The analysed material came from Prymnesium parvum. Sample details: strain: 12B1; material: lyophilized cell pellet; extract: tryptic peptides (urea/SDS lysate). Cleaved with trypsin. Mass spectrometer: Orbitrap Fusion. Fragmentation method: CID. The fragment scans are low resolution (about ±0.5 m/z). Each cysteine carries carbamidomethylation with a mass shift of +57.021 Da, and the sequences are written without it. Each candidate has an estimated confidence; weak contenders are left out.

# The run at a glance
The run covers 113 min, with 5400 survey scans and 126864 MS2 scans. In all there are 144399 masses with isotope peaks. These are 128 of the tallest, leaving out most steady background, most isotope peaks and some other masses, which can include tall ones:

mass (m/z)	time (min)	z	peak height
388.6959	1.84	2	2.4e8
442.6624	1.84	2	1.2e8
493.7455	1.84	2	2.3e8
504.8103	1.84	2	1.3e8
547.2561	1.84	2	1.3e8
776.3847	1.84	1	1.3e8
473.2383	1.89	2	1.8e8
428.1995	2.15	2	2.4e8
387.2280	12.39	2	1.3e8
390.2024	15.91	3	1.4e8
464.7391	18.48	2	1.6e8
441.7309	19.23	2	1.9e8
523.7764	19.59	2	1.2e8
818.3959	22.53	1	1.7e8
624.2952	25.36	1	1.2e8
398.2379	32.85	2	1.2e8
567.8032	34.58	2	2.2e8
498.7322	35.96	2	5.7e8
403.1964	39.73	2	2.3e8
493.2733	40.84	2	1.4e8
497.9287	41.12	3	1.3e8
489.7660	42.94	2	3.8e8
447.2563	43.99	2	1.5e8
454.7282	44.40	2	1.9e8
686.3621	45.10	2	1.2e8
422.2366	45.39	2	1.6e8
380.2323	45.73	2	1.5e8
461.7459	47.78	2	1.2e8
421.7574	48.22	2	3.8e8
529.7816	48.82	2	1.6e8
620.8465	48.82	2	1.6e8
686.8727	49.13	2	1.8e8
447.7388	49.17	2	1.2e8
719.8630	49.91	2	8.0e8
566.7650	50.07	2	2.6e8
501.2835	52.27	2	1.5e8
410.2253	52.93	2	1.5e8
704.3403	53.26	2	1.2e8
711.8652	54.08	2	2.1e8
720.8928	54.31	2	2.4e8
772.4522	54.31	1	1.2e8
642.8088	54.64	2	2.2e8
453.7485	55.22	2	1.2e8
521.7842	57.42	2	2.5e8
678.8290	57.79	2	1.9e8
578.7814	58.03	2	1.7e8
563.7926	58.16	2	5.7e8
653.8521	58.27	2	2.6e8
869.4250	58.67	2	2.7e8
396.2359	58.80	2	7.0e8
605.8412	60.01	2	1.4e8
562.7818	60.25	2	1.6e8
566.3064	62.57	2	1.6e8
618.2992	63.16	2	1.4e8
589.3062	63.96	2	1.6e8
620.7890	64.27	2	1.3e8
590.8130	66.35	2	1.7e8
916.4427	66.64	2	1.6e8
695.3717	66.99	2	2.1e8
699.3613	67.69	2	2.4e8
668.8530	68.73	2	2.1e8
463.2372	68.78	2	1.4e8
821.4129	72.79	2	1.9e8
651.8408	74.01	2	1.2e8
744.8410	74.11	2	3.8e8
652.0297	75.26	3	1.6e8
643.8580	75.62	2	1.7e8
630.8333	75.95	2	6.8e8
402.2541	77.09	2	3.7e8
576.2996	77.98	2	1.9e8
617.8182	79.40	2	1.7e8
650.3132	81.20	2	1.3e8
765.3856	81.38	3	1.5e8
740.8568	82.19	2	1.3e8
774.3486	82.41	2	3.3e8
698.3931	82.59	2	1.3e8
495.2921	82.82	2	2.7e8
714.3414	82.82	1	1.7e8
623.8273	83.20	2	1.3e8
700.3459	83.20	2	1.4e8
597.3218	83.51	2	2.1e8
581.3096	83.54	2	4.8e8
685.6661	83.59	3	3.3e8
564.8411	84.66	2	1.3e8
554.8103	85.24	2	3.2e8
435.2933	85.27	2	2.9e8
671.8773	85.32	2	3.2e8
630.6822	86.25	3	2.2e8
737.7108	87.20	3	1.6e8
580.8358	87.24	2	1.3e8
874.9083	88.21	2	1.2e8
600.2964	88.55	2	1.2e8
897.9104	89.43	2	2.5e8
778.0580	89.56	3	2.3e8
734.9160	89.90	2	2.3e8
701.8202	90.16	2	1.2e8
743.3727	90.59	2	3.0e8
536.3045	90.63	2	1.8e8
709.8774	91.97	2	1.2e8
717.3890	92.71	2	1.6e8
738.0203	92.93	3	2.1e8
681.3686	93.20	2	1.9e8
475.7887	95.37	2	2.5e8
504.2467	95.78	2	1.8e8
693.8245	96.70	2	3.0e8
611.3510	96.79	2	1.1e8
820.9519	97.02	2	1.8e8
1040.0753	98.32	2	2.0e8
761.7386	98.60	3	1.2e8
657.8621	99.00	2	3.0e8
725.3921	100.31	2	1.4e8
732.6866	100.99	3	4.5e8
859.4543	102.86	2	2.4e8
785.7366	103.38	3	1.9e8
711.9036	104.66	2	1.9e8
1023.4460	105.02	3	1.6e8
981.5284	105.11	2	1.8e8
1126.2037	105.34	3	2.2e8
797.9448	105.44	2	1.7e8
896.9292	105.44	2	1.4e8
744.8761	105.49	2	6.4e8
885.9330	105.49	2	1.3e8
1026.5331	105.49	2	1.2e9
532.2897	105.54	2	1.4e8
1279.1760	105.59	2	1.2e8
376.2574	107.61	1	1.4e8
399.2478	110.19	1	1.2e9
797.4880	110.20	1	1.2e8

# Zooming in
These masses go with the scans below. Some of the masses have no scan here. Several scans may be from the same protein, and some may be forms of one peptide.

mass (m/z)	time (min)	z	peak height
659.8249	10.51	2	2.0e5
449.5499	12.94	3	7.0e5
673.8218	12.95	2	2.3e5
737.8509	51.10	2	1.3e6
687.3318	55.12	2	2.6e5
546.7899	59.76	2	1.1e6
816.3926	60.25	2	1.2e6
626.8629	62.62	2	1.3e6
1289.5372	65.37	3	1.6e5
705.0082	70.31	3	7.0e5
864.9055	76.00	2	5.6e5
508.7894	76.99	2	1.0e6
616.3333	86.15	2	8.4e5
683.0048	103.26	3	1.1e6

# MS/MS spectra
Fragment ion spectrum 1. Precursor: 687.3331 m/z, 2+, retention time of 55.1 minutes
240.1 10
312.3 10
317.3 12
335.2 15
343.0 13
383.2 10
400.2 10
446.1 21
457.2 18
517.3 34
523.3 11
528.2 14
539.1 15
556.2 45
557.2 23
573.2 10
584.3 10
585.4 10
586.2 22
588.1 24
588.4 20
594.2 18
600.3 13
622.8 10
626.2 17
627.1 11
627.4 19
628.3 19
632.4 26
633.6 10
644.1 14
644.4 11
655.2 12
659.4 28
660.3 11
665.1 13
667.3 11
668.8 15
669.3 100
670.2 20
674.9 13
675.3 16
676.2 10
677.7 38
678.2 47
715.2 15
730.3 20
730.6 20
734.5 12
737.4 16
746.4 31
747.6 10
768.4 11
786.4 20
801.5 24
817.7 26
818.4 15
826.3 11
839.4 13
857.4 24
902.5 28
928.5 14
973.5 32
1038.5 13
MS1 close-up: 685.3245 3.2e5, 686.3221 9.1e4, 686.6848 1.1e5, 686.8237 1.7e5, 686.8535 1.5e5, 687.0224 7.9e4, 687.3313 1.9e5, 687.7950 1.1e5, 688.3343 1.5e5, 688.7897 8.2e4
Peptide call: EAAEATAAAAAEAAR
Confidence in the match: almost certain, 99%
Protein: Rab-GAP TBC domain-containing protein (AB1Y20_022268, A0AB34JGK5)
Fragment annotation:
240.1 10 n/a
312.3 10 n/a
317.3 12 y3
335.2 15 n/a
343.0 13 n/a
383.2 10 b4-H2O
400.2 10 n/a
446.1 21 y4
457.2 18 n/a
517.3 34 y5
523.3 11 n/a
528.2 14 n/a
539.1 15 n/a
556.2 45 n/a
557.2 23 n/a
573.2 10 b6
584.3 10 n/a
585.4 10 n/a
586.2 22 n/a
588.1 24 n/a
588.4 20 y6
594.2 18 n/a
600.3 13 n/a
622.8 10 n/a
626.2 17 n/a
627.1 11 n/a
627.4 19 n/a
628.3 19 n/a
632.4 26 n/a
633.6 10 n/a
644.1 14 n/a
644.4 11 b7
655.2 12 n/a
659.4 28 y7
660.3 11 y7 iso1
665.1 13 n/a
667.3 11 n/a
668.8 15 n/a
669.3 100 n/a
670.2 20 n/a
674.9 13 n/a
675.3 16 n/a
676.2 10 n/a
677.7 38 n/a
678.2 47 p-H2O^2+
715.2 15 b8
730.3 20 y8
730.6 20 n/a
734.5 12 n/a
737.4 16 n/a
746.4 31 n/a
747.6 10 n/a
768.4 11 b9-H2O
786.4 20 b9
801.5 24 y9
817.7 26 n/a
818.4 15 n/a
826.3 11 n/a
839.4 13 b10-H2O
857.4 24 b10
902.5 28 y10
928.5 14 b11
973.5 32 y11
1038.5 13 n/a

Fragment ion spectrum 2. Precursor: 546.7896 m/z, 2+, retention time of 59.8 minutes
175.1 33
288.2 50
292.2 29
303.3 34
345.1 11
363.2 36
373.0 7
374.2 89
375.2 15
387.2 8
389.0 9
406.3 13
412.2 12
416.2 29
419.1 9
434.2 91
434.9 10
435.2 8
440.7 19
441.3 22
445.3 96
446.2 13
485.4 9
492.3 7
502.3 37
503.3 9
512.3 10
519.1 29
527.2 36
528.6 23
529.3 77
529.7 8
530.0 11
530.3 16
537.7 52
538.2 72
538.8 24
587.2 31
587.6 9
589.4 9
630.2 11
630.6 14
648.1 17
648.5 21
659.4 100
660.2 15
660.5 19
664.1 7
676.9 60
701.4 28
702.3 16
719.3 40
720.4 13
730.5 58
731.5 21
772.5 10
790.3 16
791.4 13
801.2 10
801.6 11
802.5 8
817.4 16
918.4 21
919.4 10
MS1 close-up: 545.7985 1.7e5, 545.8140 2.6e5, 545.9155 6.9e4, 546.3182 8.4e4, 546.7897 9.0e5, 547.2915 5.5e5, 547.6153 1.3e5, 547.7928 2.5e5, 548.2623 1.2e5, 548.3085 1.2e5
Peptide call: SGFAALTAAQR
Confidence in the match: almost certain, 99%
Protein: Rab-GAP TBC domain-containing protein (AB1Y20_022268, A0AB34JGK5)
Fragment annotation:
175.1 33 y1
288.2 50 n/a
292.2 29 b3
303.3 34 y2
345.1 11 b4-H2O
363.2 36 b4
373.0 7 n/a
374.2 89 y3
375.2 15 y3 iso1
387.2 8 n/a
389.0 9 n/a
406.3 13 a5
412.2 12 n/a
416.2 29 b5-H2O
419.1 9 n/a
434.2 91 b5
434.9 10 n/a
435.2 8 n/a
440.7 19 n/a
441.3 22 n/a
445.3 96 y4
446.2 13 y4 iso1
485.4 9 n/a
492.3 7 n/a
502.3 37 n/a
503.3 9 n/a
512.3 10 n/a
519.1 29 n/a
527.2 36 n/a
528.6 23 n/a
529.3 77 b6-H2O or y5-NH3
529.7 8 n/a
530.0 11 n/a
530.3 16 n/a
537.7 52 p-H2O^2+
538.2 72 n/a
538.8 24 n/a
587.2 31 n/a
587.6 9 n/a
589.4 9 n/a
630.2 11 n/a
630.6 14 n/a
648.1 17 n/a
648.5 21 b7
659.4 100 y6
660.2 15 n/a
660.5 19 n/a
664.1 7 n/a
676.9 60 n/a
701.4 28 b8-H2O
702.3 16 b8-H2O iso1
719.3 40 b8
720.4 13 b8 iso1
730.5 58 y7
731.5 21 y7 iso1
772.5 10 b9-H2O
790.3 16 b9
791.4 13 n/a
801.2 10 n/a
801.6 11 y8
802.5 8 n/a
817.4 16 n/a
918.4 21 b10
919.4 10 b10 iso1

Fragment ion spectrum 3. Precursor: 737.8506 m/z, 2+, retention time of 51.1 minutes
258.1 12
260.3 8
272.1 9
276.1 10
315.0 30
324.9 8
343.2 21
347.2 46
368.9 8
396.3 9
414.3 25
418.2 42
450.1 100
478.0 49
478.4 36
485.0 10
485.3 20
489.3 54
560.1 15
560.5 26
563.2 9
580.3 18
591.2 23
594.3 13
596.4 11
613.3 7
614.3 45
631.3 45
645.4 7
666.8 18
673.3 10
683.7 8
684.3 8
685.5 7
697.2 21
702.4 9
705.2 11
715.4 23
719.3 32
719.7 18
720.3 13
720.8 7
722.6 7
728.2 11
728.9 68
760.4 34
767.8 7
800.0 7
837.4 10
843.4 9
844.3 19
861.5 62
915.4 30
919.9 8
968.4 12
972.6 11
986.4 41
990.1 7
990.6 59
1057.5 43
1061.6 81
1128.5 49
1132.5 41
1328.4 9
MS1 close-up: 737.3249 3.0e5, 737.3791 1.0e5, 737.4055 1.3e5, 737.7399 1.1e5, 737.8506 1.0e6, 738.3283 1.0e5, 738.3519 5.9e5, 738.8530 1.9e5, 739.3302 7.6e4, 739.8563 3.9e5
Peptide call: AAAEAAETEAAAAAEK
Confidence in the match: almost certain, 99%
Protein: Rab-GAP TBC domain-containing protein (AB1Y20_022268, A0AB34JGK5)
Fragment annotation:
258.1 12 n/a
260.3 8 n/a
272.1 9 n/a
276.1 10 y2
315.0 30 n/a
324.9 8 n/a
343.2 21 b4
347.2 46 y3
368.9 8 n/a
396.3 9 b5-H2O
414.3 25 b5
418.2 42 y4
450.1 100 n/a
478.0 49 n/a
478.4 36 n/a
485.0 10 n/a
485.3 20 b6
489.3 54 y5
560.1 15 n/a
560.5 26 y6
563.2 9 n/a
580.3 18 n/a
591.2 23 n/a
594.3 13 n/a
596.4 11 b7-H2O
613.3 7 y7-H2O
614.3 45 b7
631.3 45 y7
645.4 7 n/a
666.8 18 y14^2+
673.3 10 n/a
683.7 8 n/a
684.3 8 n/a
685.5 7 n/a
697.2 21 n/a
702.4 9 y15^2+
705.2 11 n/a
715.4 23 b8
719.3 32 n/a
719.7 18 n/a
720.3 13 n/a
720.8 7 n/a
722.6 7 n/a
728.2 11 n/a
728.9 68 p-H2O^2+
760.4 34 y8
767.8 7 n/a
800.0 7 n/a
837.4 10 n/a
843.4 9 y9-H2O
844.3 19 n/a
861.5 62 y9
915.4 30 b10
919.9 8 n/a
968.4 12 b11-H2O
972.6 11 y10-H2O
986.4 41 b11
990.1 7 n/a
990.6 59 y10
1057.5 43 b12
1061.6 81 y11
1128.5 49 b13
1132.5 41 y12
1328.4 9 n/a

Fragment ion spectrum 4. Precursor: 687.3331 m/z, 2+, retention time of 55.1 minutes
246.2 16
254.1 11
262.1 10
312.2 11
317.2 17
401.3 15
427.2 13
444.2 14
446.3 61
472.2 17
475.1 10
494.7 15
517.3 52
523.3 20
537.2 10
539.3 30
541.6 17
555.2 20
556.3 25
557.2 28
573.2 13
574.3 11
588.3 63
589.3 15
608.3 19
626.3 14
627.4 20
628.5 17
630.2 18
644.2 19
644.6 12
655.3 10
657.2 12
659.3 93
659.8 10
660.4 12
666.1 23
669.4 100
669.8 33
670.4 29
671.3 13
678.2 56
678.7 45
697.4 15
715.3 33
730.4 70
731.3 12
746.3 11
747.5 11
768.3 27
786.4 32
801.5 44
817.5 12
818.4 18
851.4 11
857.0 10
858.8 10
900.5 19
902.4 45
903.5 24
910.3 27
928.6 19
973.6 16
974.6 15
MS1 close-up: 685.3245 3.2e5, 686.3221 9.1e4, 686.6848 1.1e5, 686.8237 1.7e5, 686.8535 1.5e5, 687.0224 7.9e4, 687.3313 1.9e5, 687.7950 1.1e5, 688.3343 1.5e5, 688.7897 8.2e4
The same precursor as scan 1 and at about the same time. Shared peaks include scan 1's y4, y5, y6, y7, y8, y9, y10 and y11.
Peptide call: EAAEATAAAAAEAAR
Confidence in the match: almost certain, 99%
Protein: Rab-GAP TBC domain-containing protein (AB1Y20_022268, A0AB34JGK5)
Fragment annotation:
246.2 16 y2
254.1 11 b3-H2O
262.1 10 n/a
312.2 11 n/a
317.2 17 y3
401.3 15 b4 or y9^2+
427.2 13 n/a
444.2 14 a5
446.3 61 y4
472.2 17 b5
475.1 10 n/a
494.7 15 n/a
517.3 52 y5
523.3 20 n/a
537.2 10 n/a
539.3 30 n/a
541.6 17 n/a
555.2 20 b6-H2O
556.3 25 n/a
557.2 28 n/a
573.2 13 b6
574.3 11 n/a
588.3 63 y6
589.3 15 y6 iso1
608.3 19 n/a
626.3 14 b7-H2O
627.4 20 n/a
628.5 17 n/a
630.2 18 n/a
644.2 19 b7
644.6 12 n/a
655.3 10 n/a
657.2 12 n/a
659.3 93 y7
659.8 10 n/a
660.4 12 n/a
666.1 23 n/a
669.4 100 n/a
669.8 33 n/a
670.4 29 n/a
671.3 13 n/a
678.2 56 p-H2O^2+
678.7 45 n/a
697.4 15 b8-H2O
715.3 33 b8
730.4 70 y8
731.3 12 y8 iso1
746.3 11 n/a
747.5 11 n/a
768.3 27 b9-H2O
786.4 32 b9
801.5 44 y9
817.5 12 n/a
818.4 18 n/a
851.4 11 n/a
857.0 10 n/a
858.8 10 n/a
900.5 19 n/a
902.4 45 y10
903.5 24 y10 iso1
910.3 27 n/a
928.6 19 n/a
973.6 16 y11
974.6 15 n/a

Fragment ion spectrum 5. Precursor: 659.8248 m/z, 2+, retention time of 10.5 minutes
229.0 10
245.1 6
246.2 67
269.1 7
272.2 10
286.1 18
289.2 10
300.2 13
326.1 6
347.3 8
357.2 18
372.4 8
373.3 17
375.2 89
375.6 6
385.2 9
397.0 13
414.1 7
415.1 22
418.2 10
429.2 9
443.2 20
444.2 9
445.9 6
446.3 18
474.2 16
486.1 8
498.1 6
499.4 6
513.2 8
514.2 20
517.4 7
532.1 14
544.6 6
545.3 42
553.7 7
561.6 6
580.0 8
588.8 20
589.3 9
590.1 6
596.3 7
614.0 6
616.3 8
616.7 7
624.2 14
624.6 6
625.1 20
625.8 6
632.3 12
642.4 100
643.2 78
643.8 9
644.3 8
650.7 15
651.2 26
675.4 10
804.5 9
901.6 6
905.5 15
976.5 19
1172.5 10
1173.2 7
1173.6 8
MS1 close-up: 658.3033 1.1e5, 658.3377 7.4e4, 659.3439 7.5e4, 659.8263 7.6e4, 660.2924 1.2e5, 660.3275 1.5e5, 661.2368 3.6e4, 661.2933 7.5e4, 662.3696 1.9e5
Peptide call: AAAEATEKEAAEK
Confidence in the match: almost certain, 99%
Protein: Rab-GAP TBC domain-containing protein (AB1Y20_022268, A0AB34JGK5)
Fragment annotation:
229.0 10 n/a
245.1 6 n/a
246.2 67 n/a
269.1 7 n/a
272.2 10 n/a
286.1 18 n/a
289.2 10 n/a
300.2 13 n/a
326.1 6 n/a
347.3 8 y3
357.2 18 n/a
372.4 8 n/a
373.3 17 n/a
375.2 89 n/a
375.6 6 n/a
385.2 9 n/a
397.0 13 n/a
414.1 7 b5
415.1 22 n/a
418.2 10 y4
429.2 9 n/a
443.2 20 n/a
444.2 9 n/a
445.9 6 n/a
446.3 18 n/a
474.2 16 n/a
486.1 8 n/a
498.1 6 n/a
499.4 6 n/a
513.2 8 n/a
514.2 20 n/a
517.4 7 n/a
532.1 14 n/a
544.6 6 n/a
545.3 42 n/a
553.7 7 n/a
561.6 6 n/a
580.0 8 n/a
588.8 20 y11^2+
589.3 9 n/a
590.1 6 n/a
596.3 7 n/a
614.0 6 n/a
616.3 8 n/a
616.7 7 n/a
624.2 14 y12^2+
624.6 6 n/a
625.1 20 n/a
625.8 6 n/a
632.3 12 n/a
642.4 100 n/a
643.2 78 n/a
643.8 9 n/a
644.3 8 n/a
650.7 15 p-H2O^2+
651.2 26 n/a
675.4 10 y6
804.5 9 y7
901.6 6 b9
905.5 15 y8
976.5 19 y9
1172.5 10 b12
1173.2 7 n/a
1173.6 8 n/a

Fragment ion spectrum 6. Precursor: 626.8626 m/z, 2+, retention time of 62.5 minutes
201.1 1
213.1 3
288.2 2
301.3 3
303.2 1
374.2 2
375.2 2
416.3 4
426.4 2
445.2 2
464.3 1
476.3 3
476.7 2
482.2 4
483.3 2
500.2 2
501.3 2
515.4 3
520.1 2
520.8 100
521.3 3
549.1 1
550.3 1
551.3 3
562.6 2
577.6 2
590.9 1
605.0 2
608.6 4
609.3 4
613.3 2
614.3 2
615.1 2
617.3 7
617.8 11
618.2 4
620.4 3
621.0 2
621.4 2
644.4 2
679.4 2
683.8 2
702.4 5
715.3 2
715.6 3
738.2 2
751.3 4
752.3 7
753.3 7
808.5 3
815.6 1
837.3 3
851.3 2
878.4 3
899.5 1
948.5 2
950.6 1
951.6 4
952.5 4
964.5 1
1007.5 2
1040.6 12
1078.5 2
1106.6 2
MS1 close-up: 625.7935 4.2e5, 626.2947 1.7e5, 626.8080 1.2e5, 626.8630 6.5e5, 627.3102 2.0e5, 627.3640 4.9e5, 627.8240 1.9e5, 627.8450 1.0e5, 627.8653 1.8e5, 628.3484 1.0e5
Peptide call: VLPQLQEAQVK
Confidence in the match: almost certain, 99%
Protein: Rab-GAP TBC domain-containing protein (AB1Y20_022268, A0AB34JGK5)
Fragment annotation:
201.1 1 n/a
213.1 3 b2
288.2 2 n/a
301.3 3 n/a
303.2 1 n/a
374.2 2 n/a
375.2 2 n/a
416.3 4 n/a
426.4 2 n/a
445.2 2 n/a
464.3 1 n/a
476.3 3 n/a
476.7 2 n/a
482.2 4 n/a
483.3 2 n/a
500.2 2 n/a
501.3 2 n/a
515.4 3 n/a
520.1 2 n/a
520.8 100 y9^2+
521.3 3 n/a
549.1 1 n/a
550.3 1 n/a
551.3 3 b5
562.6 2 n/a
577.6 2 n/a
590.9 1 n/a
605.0 2 n/a
608.6 4 n/a
609.3 4 n/a
613.3 2 n/a
614.3 2 n/a
615.1 2 n/a
617.3 7 n/a
617.8 11 p-H2O^2+
618.2 4 n/a
620.4 3 n/a
621.0 2 n/a
621.4 2 n/a
644.4 2 n/a
679.4 2 n/a
683.8 2 n/a
702.4 5 y6
715.3 2 n/a
715.6 3 n/a
738.2 2 n/a
751.3 4 n/a
752.3 7 n/a
753.3 7 n/a
808.5 3 b7
815.6 1 n/a
837.3 3 n/a
851.3 2 n/a
878.4 3 n/a
899.5 1 n/a
948.5 2 n/a
950.6 1 n/a
951.6 4 n/a
952.5 4 n/a
964.5 1 n/a
1007.5 2 b9
1040.6 12 y9
1078.5 2 n/a
1106.6 2 b10

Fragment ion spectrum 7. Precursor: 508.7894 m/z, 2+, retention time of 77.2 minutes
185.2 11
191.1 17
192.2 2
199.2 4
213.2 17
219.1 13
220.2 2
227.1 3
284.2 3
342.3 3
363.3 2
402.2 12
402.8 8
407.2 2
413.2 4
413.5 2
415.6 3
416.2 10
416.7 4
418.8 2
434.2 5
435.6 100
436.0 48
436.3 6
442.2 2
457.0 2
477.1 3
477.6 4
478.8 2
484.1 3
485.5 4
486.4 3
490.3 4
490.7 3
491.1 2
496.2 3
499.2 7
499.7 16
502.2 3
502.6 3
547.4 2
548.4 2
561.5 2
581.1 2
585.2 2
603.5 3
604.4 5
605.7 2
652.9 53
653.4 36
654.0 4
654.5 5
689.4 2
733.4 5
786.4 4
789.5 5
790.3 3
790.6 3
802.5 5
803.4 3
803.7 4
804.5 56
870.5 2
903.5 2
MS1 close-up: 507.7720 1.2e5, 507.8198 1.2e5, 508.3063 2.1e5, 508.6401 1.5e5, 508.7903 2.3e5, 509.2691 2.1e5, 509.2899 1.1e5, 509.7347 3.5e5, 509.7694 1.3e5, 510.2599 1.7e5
Peptide call: LVAEGWTLK
Confidence in the match: almost certain, 99%
Protein: Rab-GAP TBC domain-containing protein (AB1Y20_022268, A0AB34JGK5)
Fragment annotation:
185.2 11 a2
191.1 17 n/a
192.2 2 n/a
199.2 4 n/a
213.2 17 b2
219.1 13 n/a
220.2 2 n/a
227.1 3 n/a
284.2 3 b3
342.3 3 n/a
363.3 2 n/a
402.2 12 n/a
402.8 8 y7^2+
407.2 2 n/a
413.2 4 b4
413.5 2 n/a
415.6 3 n/a
416.2 10 n/a
416.7 4 n/a
418.8 2 n/a
434.2 5 n/a
435.6 100 n/a
436.0 48 n/a
436.3 6 n/a
442.2 2 a5
457.0 2 n/a
477.1 3 n/a
477.6 4 n/a
478.8 2 n/a
484.1 3 n/a
485.5 4 n/a
486.4 3 n/a
490.3 4 n/a
490.7 3 n/a
491.1 2 n/a
496.2 3 n/a
499.2 7 n/a
499.7 16 p-H2O^2+
502.2 3 n/a
502.6 3 n/a
547.4 2 n/a
548.4 2 n/a
561.5 2 n/a
581.1 2 n/a
585.2 2 n/a
603.5 3 n/a
604.4 5 y5
605.7 2 n/a
652.9 53 n/a
653.4 36 n/a
654.0 4 n/a
654.5 5 n/a
689.4 2 n/a
733.4 5 y6
786.4 4 y7-H2O
789.5 5 n/a
790.3 3 n/a
790.6 3 n/a
802.5 5 n/a
803.4 3 n/a
803.7 4 n/a
804.5 56 y7
870.5 2 b8
903.5 2 y8

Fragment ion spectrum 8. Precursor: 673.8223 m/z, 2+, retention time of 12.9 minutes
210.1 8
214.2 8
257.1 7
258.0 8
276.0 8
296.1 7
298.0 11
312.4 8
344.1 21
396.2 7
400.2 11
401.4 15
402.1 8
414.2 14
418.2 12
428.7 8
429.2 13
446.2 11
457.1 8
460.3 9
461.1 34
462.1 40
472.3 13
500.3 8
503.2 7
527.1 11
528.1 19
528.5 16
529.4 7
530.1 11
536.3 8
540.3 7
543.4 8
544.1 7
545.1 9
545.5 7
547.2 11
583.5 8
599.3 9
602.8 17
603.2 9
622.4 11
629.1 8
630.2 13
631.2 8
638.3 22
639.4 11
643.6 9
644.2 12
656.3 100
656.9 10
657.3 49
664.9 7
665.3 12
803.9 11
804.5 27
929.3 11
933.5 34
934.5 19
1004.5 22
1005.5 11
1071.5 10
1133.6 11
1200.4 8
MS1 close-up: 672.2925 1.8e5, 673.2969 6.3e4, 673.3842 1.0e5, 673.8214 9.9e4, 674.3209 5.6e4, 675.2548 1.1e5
Peptide call: AAAEAEEKEAAEK
Confidence in the match: almost certain, 99%
Protein: Rab-GAP TBC domain-containing protein (AB1Y20_022268, A0AB34JGK5)
Fragment annotation:
210.1 8 n/a
214.2 8 b3
257.1 7 n/a
258.0 8 n/a
276.0 8 n/a
296.1 7 n/a
298.0 11 n/a
312.4 8 n/a
344.1 21 n/a
396.2 7 b5-H2O
400.2 11 y4-H2O
401.4 15 n/a
402.1 8 n/a
414.2 14 b5
418.2 12 y4
428.7 8 n/a
429.2 13 n/a
446.2 11 n/a
457.1 8 n/a
460.3 9 n/a
461.1 34 n/a
462.1 40 n/a
472.3 13 n/a
500.3 8 n/a
503.2 7 y9^2+
527.1 11 n/a
528.1 19 n/a
528.5 16 n/a
529.4 7 n/a
530.1 11 n/a
536.3 8 b11^2+
540.3 7 n/a
543.4 8 n/a
544.1 7 n/a
545.1 9 n/a
545.5 7 n/a
547.2 11 y5
583.5 8 n/a
599.3 9 n/a
602.8 17 y11^2+
603.2 9 n/a
622.4 11 n/a
629.1 8 n/a
630.2 13 n/a
631.2 8 n/a
638.3 22 y12^2+
639.4 11 n/a
643.6 9 n/a
644.2 12 a7
656.3 100 n/a
656.9 10 n/a
657.3 49 n/a
664.9 7 p-H2O^2+
665.3 12 n/a
803.9 11 n/a
804.5 27 y7
929.3 11 b9
933.5 34 y8
934.5 19 y8 iso1
1004.5 22 y9
1005.5 11 y9 iso1
1071.5 10 b11
1133.6 11 y10
1200.4 8 b12

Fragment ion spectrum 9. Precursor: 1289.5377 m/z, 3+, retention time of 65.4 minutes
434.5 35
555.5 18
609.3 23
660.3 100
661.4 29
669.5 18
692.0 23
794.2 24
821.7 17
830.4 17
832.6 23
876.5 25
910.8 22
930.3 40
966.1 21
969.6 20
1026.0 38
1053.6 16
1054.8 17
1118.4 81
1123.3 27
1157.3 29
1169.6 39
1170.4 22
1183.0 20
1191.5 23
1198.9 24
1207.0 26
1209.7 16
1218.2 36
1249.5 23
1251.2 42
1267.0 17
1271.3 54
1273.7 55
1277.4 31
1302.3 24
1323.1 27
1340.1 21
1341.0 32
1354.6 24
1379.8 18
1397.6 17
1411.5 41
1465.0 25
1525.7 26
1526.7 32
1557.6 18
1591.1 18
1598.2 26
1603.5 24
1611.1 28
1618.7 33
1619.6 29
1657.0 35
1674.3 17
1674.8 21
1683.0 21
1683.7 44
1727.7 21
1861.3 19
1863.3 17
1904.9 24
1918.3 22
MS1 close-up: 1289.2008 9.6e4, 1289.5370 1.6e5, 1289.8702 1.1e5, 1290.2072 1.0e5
Peptide call: EGGGSLEGQDDAADEAEGQTENEDSSEKAEGLPEASEK at M+1
Confidence in the match: about even, 55%
Not ruled out: EGGGSLEGQDDAADEAEGQTEN(+0.98)EDSSEKAEGLPEASEK - less likely, 30%
Either deamidation, or the instrument picked a heavier isotope.
Protein: Rab-GAP TBC domain-containing protein (AB1Y20_022268, A0AB34JGK5)
Fragment annotation (top candidate):
434.5 35 y4
555.5 18 n/a
609.3 23 n/a
660.3 100 y6
661.4 29 y6 iso1
669.5 18 n/a
692.0 23 n/a
794.2 24 n/a
821.7 17 n/a
830.4 17 y8
832.6 23 n/a
876.5 25 n/a
910.8 22 n/a
930.3 40 b10
966.1 21 n/a
969.6 20 n/a
1026.0 38 n/a
1053.6 16 n/a
1054.8 17 n/a
1118.4 81 y21^2+
1123.3 27 n/a
1157.3 29 n/a
1169.6 39 b13-H2O
1170.4 22 b13-H2O iso1
1183.0 20 n/a
1191.5 23 n/a
1198.9 24 n/a
1207.0 26 n/a
1209.7 16 n/a
1218.2 36 y23^2+
1249.5 23 n/a
1251.2 42 n/a
1267.0 17 n/a
1271.3 54 n/a
1273.7 55 y24-H2O^2+
1277.4 31 n/a
1302.3 24 n/a
1323.1 27 n/a
1340.1 21 y25^2+
1341.0 32 n/a
1354.6 24 b27^2+
1379.8 18 n/a
1397.6 17 n/a
1411.5 41 y27^2+
1465.0 25 n/a
1525.7 26 n/a
1526.7 32 n/a
1557.6 18 n/a
1591.1 18 n/a
1598.2 26 n/a
1603.5 24 b32^2+ or a17
1611.1 28 n/a
1618.7 33 y31^2+
1619.6 29 n/a
1657.0 35 n/a
1674.3 17 y32-H2O^2+
1674.8 21 n/a
1683.0 21 n/a
1683.7 44 y32^2+
1727.7 21 n/a
1861.3 19 n/a
1863.3 17 n/a
1904.9 24 n/a
1918.3 22 n/a

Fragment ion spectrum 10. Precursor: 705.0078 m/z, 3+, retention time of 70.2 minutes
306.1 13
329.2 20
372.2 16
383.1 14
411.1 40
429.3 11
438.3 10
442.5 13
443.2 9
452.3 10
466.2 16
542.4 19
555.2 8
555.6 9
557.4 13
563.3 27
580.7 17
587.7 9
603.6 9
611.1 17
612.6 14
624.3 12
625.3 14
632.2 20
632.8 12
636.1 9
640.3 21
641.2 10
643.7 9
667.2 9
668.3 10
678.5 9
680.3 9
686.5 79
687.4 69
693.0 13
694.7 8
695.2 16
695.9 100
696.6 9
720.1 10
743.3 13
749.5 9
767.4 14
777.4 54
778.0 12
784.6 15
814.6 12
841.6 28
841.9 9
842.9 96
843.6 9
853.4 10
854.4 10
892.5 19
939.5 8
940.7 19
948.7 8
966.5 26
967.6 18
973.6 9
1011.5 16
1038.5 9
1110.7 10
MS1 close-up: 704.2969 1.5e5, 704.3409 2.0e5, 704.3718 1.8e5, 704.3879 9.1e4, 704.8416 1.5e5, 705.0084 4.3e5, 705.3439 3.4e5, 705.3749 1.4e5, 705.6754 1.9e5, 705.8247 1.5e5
Peptide call: ESLVMDDVVHSSAGPQSGVAK
Confidence in the match: almost certain, 99%
Protein: Rab-GAP TBC domain-containing protein (AB1Y20_022268, A0AB34JGK5)
Fragment annotation:
306.1 13 n/a
329.2 20 n/a
372.2 16 n/a
383.1 14 n/a
411.1 40 b4-H2O
429.3 11 b4
438.3 10 n/a
442.5 13 n/a
443.2 9 n/a
452.3 10 n/a
466.2 16 n/a
542.4 19 n/a
555.2 8 n/a
555.6 9 n/a
557.4 13 n/a
563.3 27 y12^2+ or b10^2+
580.7 17 n/a
587.7 9 n/a
603.6 9 n/a
611.1 17 n/a
612.6 14 n/a
624.3 12 n/a
625.3 14 n/a
632.2 20 n/a
632.8 12 n/a
636.1 9 n/a
640.3 21 n/a
641.2 10 n/a
643.7 9 n/a
667.2 9 n/a
668.3 10 n/a
678.5 9 n/a
680.3 9 n/a
686.5 79 y7
687.4 69 n/a
693.0 13 n/a
694.7 8 n/a
695.2 16 n/a
695.9 100 n/a
696.6 9 n/a
720.1 10 y15^2+
743.3 13 y8
749.5 9 n/a
767.4 14 n/a
777.4 54 y16^2+
778.0 12 n/a
784.6 15 n/a
814.6 12 y9
841.6 28 n/a
841.9 9 n/a
842.9 96 y17^2+
843.6 9 n/a
853.4 10 n/a
854.4 10 n/a
892.5 19 y18^2+
939.5 8 n/a
940.7 19 n/a
948.7 8 b19^2+
966.5 26 n/a
967.6 18 n/a
973.6 9 n/a
1011.5 16 n/a
1038.5 9 n/a
1110.7 10 n/a

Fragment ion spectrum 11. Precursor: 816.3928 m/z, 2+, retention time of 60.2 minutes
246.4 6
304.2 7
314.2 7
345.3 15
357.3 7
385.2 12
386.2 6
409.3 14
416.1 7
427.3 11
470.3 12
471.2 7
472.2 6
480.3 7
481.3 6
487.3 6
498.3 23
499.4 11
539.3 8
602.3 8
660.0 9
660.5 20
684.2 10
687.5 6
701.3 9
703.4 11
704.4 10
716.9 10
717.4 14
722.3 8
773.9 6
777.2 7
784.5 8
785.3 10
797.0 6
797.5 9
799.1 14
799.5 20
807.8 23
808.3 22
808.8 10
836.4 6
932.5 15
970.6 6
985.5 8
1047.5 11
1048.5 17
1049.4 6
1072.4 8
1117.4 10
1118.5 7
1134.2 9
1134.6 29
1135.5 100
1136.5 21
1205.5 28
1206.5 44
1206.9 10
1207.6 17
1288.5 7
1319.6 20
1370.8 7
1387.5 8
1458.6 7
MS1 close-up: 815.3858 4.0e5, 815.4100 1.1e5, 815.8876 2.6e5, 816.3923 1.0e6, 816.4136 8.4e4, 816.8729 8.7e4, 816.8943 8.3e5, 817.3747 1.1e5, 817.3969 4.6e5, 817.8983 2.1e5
Peptide call: EALLASDNDTDAAVAR
Confidence in the match: almost certain, 99%
Protein: Rab-GAP TBC domain-containing protein (AB1Y20_022268, A0AB34JGK5)
Fragment annotation:
246.4 6 y2
304.2 7 n/a
314.2 7 b3
345.3 15 y3
357.3 7 n/a
385.2 12 n/a
386.2 6 n/a
409.3 14 b4-H2O
416.1 7 n/a
427.3 11 b4
470.3 12 y5-NH3 or a5
471.2 7 n/a
472.2 6 n/a
480.3 7 b5-H2O
481.3 6 n/a
487.3 6 y5
498.3 23 b5
499.4 11 n/a
539.3 8 n/a
602.3 8 y6
660.0 9 y13^2+
660.5 20 n/a
684.2 10 n/a
687.5 6 n/a
701.3 9 n/a
703.4 11 y7
704.4 10 n/a
716.9 10 n/a
717.4 14 n/a
722.3 8 n/a
773.9 6 n/a
777.2 7 n/a
784.5 8 n/a
785.3 10 n/a
797.0 6 n/a
797.5 9 b8-NH3
799.1 14 n/a
799.5 20 n/a
807.8 23 n/a
808.3 22 n/a
808.8 10 n/a
836.4 6 n/a
932.5 15 y9
970.6 6 n/a
985.5 8 n/a
1047.5 11 y10
1048.5 17 n/a
1049.4 6 n/a
1072.4 8 n/a
1117.4 10 n/a
1118.5 7 n/a
1134.2 9 n/a
1134.6 29 y11
1135.5 100 n/a
1136.5 21 n/a
1205.5 28 y12
1206.5 44 n/a
1206.9 10 n/a
1207.6 17 n/a
1288.5 7 n/a
1319.6 20 n/a
1370.8 7 n/a
1387.5 8 n/a
1458.6 7 n/a

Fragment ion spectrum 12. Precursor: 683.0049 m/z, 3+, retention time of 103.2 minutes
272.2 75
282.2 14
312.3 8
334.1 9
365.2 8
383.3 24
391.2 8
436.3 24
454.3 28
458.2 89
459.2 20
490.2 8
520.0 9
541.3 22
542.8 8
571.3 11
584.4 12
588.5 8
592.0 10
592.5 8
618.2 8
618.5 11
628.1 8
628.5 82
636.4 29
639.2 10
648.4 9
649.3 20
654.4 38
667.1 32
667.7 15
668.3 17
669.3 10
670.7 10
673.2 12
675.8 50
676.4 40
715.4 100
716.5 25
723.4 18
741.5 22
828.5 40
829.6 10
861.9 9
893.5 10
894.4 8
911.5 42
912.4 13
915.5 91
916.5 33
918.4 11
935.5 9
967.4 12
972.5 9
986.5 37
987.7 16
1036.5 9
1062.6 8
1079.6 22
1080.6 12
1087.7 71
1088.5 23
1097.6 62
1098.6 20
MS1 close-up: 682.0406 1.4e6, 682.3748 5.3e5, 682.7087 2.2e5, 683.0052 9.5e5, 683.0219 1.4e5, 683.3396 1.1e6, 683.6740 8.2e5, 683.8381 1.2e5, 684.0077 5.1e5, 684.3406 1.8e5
Peptide call: AAAEAAETEAAAAAEKAAAEAR at M+3
Confidence in the match: about even, 50%
Protein: Rab-GAP TBC domain-containing protein (AB1Y20_022268, A0AB34JGK5), if the peptide is right
Fragment annotation:
272.2 75 n/a
282.2 14 n/a
312.3 8 n/a
334.1 9 n/a
365.2 8 n/a
383.3 24 n/a
391.2 8 n/a
436.3 24 n/a
454.3 28 n/a
458.2 89 n/a
459.2 20 n/a
490.2 8 n/a
520.0 9 n/a
541.3 22 n/a
542.8 8 n/a
571.3 11 y6-NH3
584.4 12 n/a
588.5 8 y6
592.0 10 n/a
592.5 8 n/a
618.2 8 n/a
618.5 11 n/a
628.1 8 n/a
628.5 82 n/a
636.4 29 n/a
639.2 10 n/a
648.4 9 n/a
649.3 20 n/a
654.4 38 n/a
667.1 32 n/a
667.7 15 n/a
668.3 17 n/a
669.3 10 n/a
670.7 10 n/a
673.2 12 n/a
675.8 50 n/a
676.4 40 p-H2O^3+
715.4 100 b8
716.5 25 y7
723.4 18 n/a
741.5 22 n/a
828.5 40 y8-NH3
829.6 10 y8-NH3 iso1
861.9 9 n/a
893.5 10 n/a
894.4 8 n/a
911.5 42 n/a
912.4 13 n/a
915.5 91 b10
916.5 33 n/a
918.4 11 n/a
935.5 9 b21^2+
967.4 12 n/a
972.5 9 n/a
986.5 37 b11
987.7 16 n/a
1036.5 9 n/a
1062.6 8 n/a
1079.6 22 n/a
1080.6 12 n/a
1087.7 71 n/a
1088.5 23 n/a
1097.6 62 n/a
1098.6 20 n/a

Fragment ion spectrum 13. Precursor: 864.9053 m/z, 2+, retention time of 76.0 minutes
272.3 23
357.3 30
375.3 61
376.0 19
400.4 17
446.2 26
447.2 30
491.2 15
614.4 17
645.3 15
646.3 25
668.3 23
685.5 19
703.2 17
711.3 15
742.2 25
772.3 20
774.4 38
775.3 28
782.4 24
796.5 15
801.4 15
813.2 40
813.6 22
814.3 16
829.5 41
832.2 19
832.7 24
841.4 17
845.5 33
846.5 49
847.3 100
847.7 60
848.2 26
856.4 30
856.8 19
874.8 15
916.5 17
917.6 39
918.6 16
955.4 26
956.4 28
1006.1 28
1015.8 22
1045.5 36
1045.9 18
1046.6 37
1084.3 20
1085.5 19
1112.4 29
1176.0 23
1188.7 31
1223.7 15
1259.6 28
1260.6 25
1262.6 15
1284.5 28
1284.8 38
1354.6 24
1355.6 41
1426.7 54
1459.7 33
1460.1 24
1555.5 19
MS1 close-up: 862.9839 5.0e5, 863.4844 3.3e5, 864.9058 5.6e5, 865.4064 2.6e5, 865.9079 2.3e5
Peptide call: AAAEQAAAEAAEQAAAER
Confidence in the match: highly likely, 90%
Protein: Rab-GAP TBC domain-containing protein (AB1Y20_022268, A0AB34JGK5)
Fragment annotation:
272.3 23 n/a
357.3 30 n/a
375.3 61 y3
376.0 19 n/a
400.4 17 n/a
446.2 26 y4
447.2 30 n/a
491.2 15 n/a
614.4 17 n/a
645.3 15 y6
646.3 25 n/a
668.3 23 n/a
685.5 19 n/a
703.2 17 n/a
711.3 15 n/a
742.2 25 n/a
772.3 20 n/a
774.4 38 y7
775.3 28 n/a
782.4 24 n/a
796.5 15 n/a
801.4 15 n/a
813.2 40 n/a
813.6 22 n/a
814.3 16 n/a
829.5 41 y17^2+
832.2 19 n/a
832.7 24 n/a
841.4 17 n/a
845.5 33 y8
846.5 49 n/a
847.3 100 n/a
847.7 60 n/a
848.2 26 n/a
856.4 30 p-H2O^2+
856.8 19 n/a
874.8 15 n/a
916.5 17 y9
917.6 39 n/a
918.6 16 n/a
955.4 26 b11
956.4 28 n/a
1006.1 28 n/a
1015.8 22 n/a
1045.5 36 y10
1045.9 18 n/a
1046.6 37 n/a
1084.3 20 n/a
1085.5 19 n/a
1112.4 29 n/a
1176.0 23 n/a
1188.7 31 n/a
1223.7 15 n/a
1259.6 28 n/a
1260.6 25 n/a
1262.6 15 n/a
1284.5 28 n/a
1284.8 38 n/a
1354.6 24 b15
1355.6 41 n/a
1426.7 54 n/a
1459.7 33 n/a
1460.1 24 n/a
1555.5 19 n/a

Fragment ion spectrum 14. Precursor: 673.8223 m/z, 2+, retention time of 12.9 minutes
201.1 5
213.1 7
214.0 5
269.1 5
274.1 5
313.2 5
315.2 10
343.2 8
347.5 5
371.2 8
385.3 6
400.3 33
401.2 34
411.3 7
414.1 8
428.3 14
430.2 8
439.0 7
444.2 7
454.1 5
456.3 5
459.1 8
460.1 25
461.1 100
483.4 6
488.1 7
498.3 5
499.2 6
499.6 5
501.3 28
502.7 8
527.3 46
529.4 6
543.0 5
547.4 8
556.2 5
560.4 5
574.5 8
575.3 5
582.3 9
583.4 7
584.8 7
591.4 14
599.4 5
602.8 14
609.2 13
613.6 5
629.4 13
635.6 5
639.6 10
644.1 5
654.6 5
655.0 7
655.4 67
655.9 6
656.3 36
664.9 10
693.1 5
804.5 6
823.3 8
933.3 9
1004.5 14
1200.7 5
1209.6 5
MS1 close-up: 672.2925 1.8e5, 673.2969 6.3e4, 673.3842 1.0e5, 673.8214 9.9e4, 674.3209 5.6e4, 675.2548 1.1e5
The same precursor as scan 8 and at about the same time. Recurring here: scan 8's b5, b12, y5, y7, y8, y9 and y11^2+.
Peptide call: AAAEAEEKEAAEK
Confidence in the match: almost certain, 99%
Protein: Rab-GAP TBC domain-containing protein (AB1Y20_022268, A0AB34JGK5)
Fragment annotation:
201.1 5 n/a
213.1 7 n/a
214.0 5 n/a
269.1 5 n/a
274.1 5 n/a
313.2 5 n/a
315.2 10 a4
343.2 8 b4
347.5 5 n/a
371.2 8 n/a
385.3 6 n/a
400.3 33 y4-H2O
401.2 34 n/a
411.3 7 n/a
414.1 8 b5
428.3 14 n/a
430.2 8 n/a
439.0 7 n/a
444.2 7 n/a
454.1 5 n/a
456.3 5 n/a
459.1 8 n/a
460.1 25 n/a
461.1 100 n/a
483.4 6 n/a
488.1 7 n/a
498.3 5 n/a
499.2 6 n/a
499.6 5 n/a
501.3 28 n/a
502.7 8 y9^2+
527.3 46 n/a
529.4 6 y5-H2O
543.0 5 n/a
547.4 8 y5
556.2 5 n/a
560.4 5 n/a
574.5 8 n/a
575.3 5 n/a
582.3 9 n/a
583.4 7 n/a
584.8 7 n/a
591.4 14 n/a
599.4 5 n/a
602.8 14 y11^2+
609.2 13 n/a
613.6 5 n/a
629.4 13 y12-H2O^2+
635.6 5 n/a
639.6 10 n/a
644.1 5 n/a
654.6 5 n/a
655.0 7 n/a
655.4 67 n/a
655.9 6 n/a
656.3 36 n/a
664.9 10 p-H2O^2+
693.1 5 n/a
804.5 6 y7
823.3 8 n/a
933.3 9 y8
1004.5 14 y9
1200.7 5 b12
1209.6 5 n/a

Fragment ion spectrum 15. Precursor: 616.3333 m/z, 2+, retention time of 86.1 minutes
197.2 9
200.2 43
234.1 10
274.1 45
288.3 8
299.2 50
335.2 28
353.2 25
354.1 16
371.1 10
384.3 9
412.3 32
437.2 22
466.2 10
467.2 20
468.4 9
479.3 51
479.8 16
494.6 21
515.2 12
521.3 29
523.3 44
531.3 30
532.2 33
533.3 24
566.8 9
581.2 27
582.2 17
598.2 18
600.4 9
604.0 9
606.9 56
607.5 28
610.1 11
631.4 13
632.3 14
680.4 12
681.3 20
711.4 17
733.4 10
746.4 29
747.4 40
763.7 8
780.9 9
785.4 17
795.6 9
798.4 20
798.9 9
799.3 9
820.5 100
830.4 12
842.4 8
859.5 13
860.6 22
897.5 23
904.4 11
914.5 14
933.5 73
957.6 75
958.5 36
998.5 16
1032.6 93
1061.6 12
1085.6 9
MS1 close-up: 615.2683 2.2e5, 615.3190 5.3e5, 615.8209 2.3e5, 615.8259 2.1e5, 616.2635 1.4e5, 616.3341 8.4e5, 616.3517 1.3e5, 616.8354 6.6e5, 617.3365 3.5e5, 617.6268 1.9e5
Peptide call: AQVLGELWTSK
Confidence in the match: almost certain, 99%
Protein: Ornithine aminotransferase (AB1Y20_013353, A0AB34IMZ0)
Fragment annotation:
197.2 9 n/a
200.2 43 b2
234.1 10 y2
274.1 45 n/a
288.3 8 n/a
299.2 50 b3
335.2 28 y3
353.2 25 n/a
354.1 16 n/a
371.1 10 n/a
384.3 9 a4
412.3 32 b4
437.2 22 n/a
466.2 10 n/a
467.2 20 y8^2+
468.4 9 n/a
479.3 51 n/a
479.8 16 n/a
494.6 21 n/a
515.2 12 n/a
521.3 29 y4
523.3 44 n/a
531.3 30 n/a
532.2 33 n/a
533.3 24 n/a
566.8 9 n/a
581.2 27 n/a
582.2 17 n/a
598.2 18 b6
600.4 9 n/a
604.0 9 n/a
606.9 56 p-H2O^2+
607.5 28 n/a
610.1 11 n/a
631.4 13 n/a
632.3 14 n/a
680.4 12 n/a
681.3 20 n/a
711.4 17 b7
733.4 10 n/a
746.4 29 y6-NH3
747.4 40 n/a
763.7 8 n/a
780.9 9 n/a
785.4 17 n/a
795.6 9 n/a
798.4 20 n/a
798.9 9 n/a
799.3 9 n/a
820.5 100 y7
830.4 12 n/a
842.4 8 n/a
859.5 13 n/a
860.6 22 n/a
897.5 23 b8
904.4 11 n/a
914.5 14 n/a
933.5 73 y8
957.6 75 n/a
958.5 36 n/a
998.5 16 b9
1032.6 93 y9
1061.6 12 n/a
1085.6 9 b10

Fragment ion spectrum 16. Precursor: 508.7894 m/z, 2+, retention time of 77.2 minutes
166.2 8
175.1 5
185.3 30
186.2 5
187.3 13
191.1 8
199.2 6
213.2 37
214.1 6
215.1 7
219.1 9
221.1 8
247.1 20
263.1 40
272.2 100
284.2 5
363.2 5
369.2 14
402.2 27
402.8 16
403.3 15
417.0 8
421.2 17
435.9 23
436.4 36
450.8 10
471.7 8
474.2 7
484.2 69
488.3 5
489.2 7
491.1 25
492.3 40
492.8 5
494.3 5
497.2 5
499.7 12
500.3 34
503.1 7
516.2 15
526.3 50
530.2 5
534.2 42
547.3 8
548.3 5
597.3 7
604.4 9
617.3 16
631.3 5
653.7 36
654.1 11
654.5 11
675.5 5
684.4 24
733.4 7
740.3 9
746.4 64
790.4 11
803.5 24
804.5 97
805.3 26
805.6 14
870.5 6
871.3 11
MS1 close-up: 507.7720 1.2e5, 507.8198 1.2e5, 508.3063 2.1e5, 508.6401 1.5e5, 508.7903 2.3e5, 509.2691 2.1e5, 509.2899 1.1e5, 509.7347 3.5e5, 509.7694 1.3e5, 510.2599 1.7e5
The same precursor as scan 7 and at about the same time. Recurring here: scan 7's b2, b3, b8, y5, y6, y7 and y7^2+.
Peptide call: LVAEGWTLK
Confidence in the match: almost certain, 98%
Protein: Rab-GAP TBC domain-containing protein (AB1Y20_022268, A0AB34JGK5)
Fragment annotation:
166.2 8 n/a
175.1 5 n/a
185.3 30 a2
186.2 5 n/a
187.3 13 n/a
191.1 8 n/a
199.2 6 n/a
213.2 37 b2
214.1 6 n/a
215.1 7 n/a
219.1 9 n/a
221.1 8 n/a
247.1 20 n/a
263.1 40 n/a
272.2 100 n/a
284.2 5 b3
363.2 5 n/a
369.2 14 n/a
402.2 27 n/a
402.8 16 y7^2+
403.3 15 n/a
417.0 8 n/a
421.2 17 n/a
435.9 23 n/a
436.4 36 n/a
450.8 10 n/a
471.7 8 n/a
474.2 7 n/a
484.2 69 n/a
488.3 5 n/a
489.2 7 n/a
491.1 25 n/a
492.3 40 n/a
492.8 5 n/a
494.3 5 n/a
497.2 5 n/a
499.7 12 p-H2O^2+
500.3 34 n/a
503.1 7 n/a
516.2 15 n/a
526.3 50 n/a
530.2 5 n/a
534.2 42 n/a
547.3 8 y4
548.3 5 n/a
597.3 7 n/a
604.4 9 y5
617.3 16 n/a
631.3 5 n/a
653.7 36 n/a
654.1 11 n/a
654.5 11 n/a
675.5 5 n/a
684.4 24 n/a
733.4 7 y6
740.3 9 n/a
746.4 64 n/a
790.4 11 n/a
803.5 24 n/a
804.5 97 y7
805.3 26 y7 iso1
805.6 14 n/a
870.5 6 b8
871.3 11 n/a

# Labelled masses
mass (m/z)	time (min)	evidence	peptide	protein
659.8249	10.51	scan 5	AAAEATEKEAAEK	Rab-GAP TBC domain-containing protein (A0AB34JGK5)
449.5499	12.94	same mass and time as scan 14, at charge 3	AAAEAEEKEAAEK	Rab-GAP TBC domain-containing protein (A0AB34JGK5)
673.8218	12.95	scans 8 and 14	AAAEAEEKEAAEK	Rab-GAP TBC domain-containing protein (A0AB34JGK5)
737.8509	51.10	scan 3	AAAEAAETEAAAAAEK	Rab-GAP TBC domain-containing protein (A0AB34JGK5)
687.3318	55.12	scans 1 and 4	EAAEATAAAAAEAAR	Rab-GAP TBC domain-containing protein (A0AB34JGK5)
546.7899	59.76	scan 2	SGFAALTAAQR	Rab-GAP TBC domain-containing protein (A0AB34JGK5)
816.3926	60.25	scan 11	EALLASDNDTDAAVAR	Rab-GAP TBC domain-containing protein (A0AB34JGK5)
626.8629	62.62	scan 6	VLPQLQEAQVK	Rab-GAP TBC domain-containing protein (A0AB34JGK5)
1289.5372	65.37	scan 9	EGGGSLEGQDDAADEAEGQTENEDSSEKAEGLPEASEK at M+1 (uncertain)	Rab-GAP TBC domain-containing protein (A0AB34JGK5)
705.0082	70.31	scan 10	ESLVMDDVVHSSAGPQSGVAK	Rab-GAP TBC domain-containing protein (A0AB34JGK5)
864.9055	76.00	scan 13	AAAEQAAAEAAEQAAAER	Rab-GAP TBC domain-containing protein (A0AB34JGK5)
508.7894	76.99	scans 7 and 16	LVAEGWTLK	Rab-GAP TBC domain-containing protein (A0AB34JGK5)
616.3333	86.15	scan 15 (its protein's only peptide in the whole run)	AQVLGELWTSK	Ornithine aminotransferase (A0AB34IMZ0) (rests on one peptide)
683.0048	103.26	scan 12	AAAEAAETEAAAAAEKAAAEAR at M+3 (only a guess)	Rab-GAP TBC domain-containing protein (A0AB34JGK5), if the peptide is right

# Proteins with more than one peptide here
- Scans 1, 2, 3, 4, 5, 6, 7, 8, 9, 10, 11, 13, 14 and 16: 11 peptides of Rab-GAP TBC domain-containing protein (AB1Y20_022268, A0AB34JGK5). These scans cover residues 28-90, 123-138, 180-192, 214-226, 289-306, 712-726, 939-949 and 1356-1387 of its 1423 residues. Scan 12 may belong here too.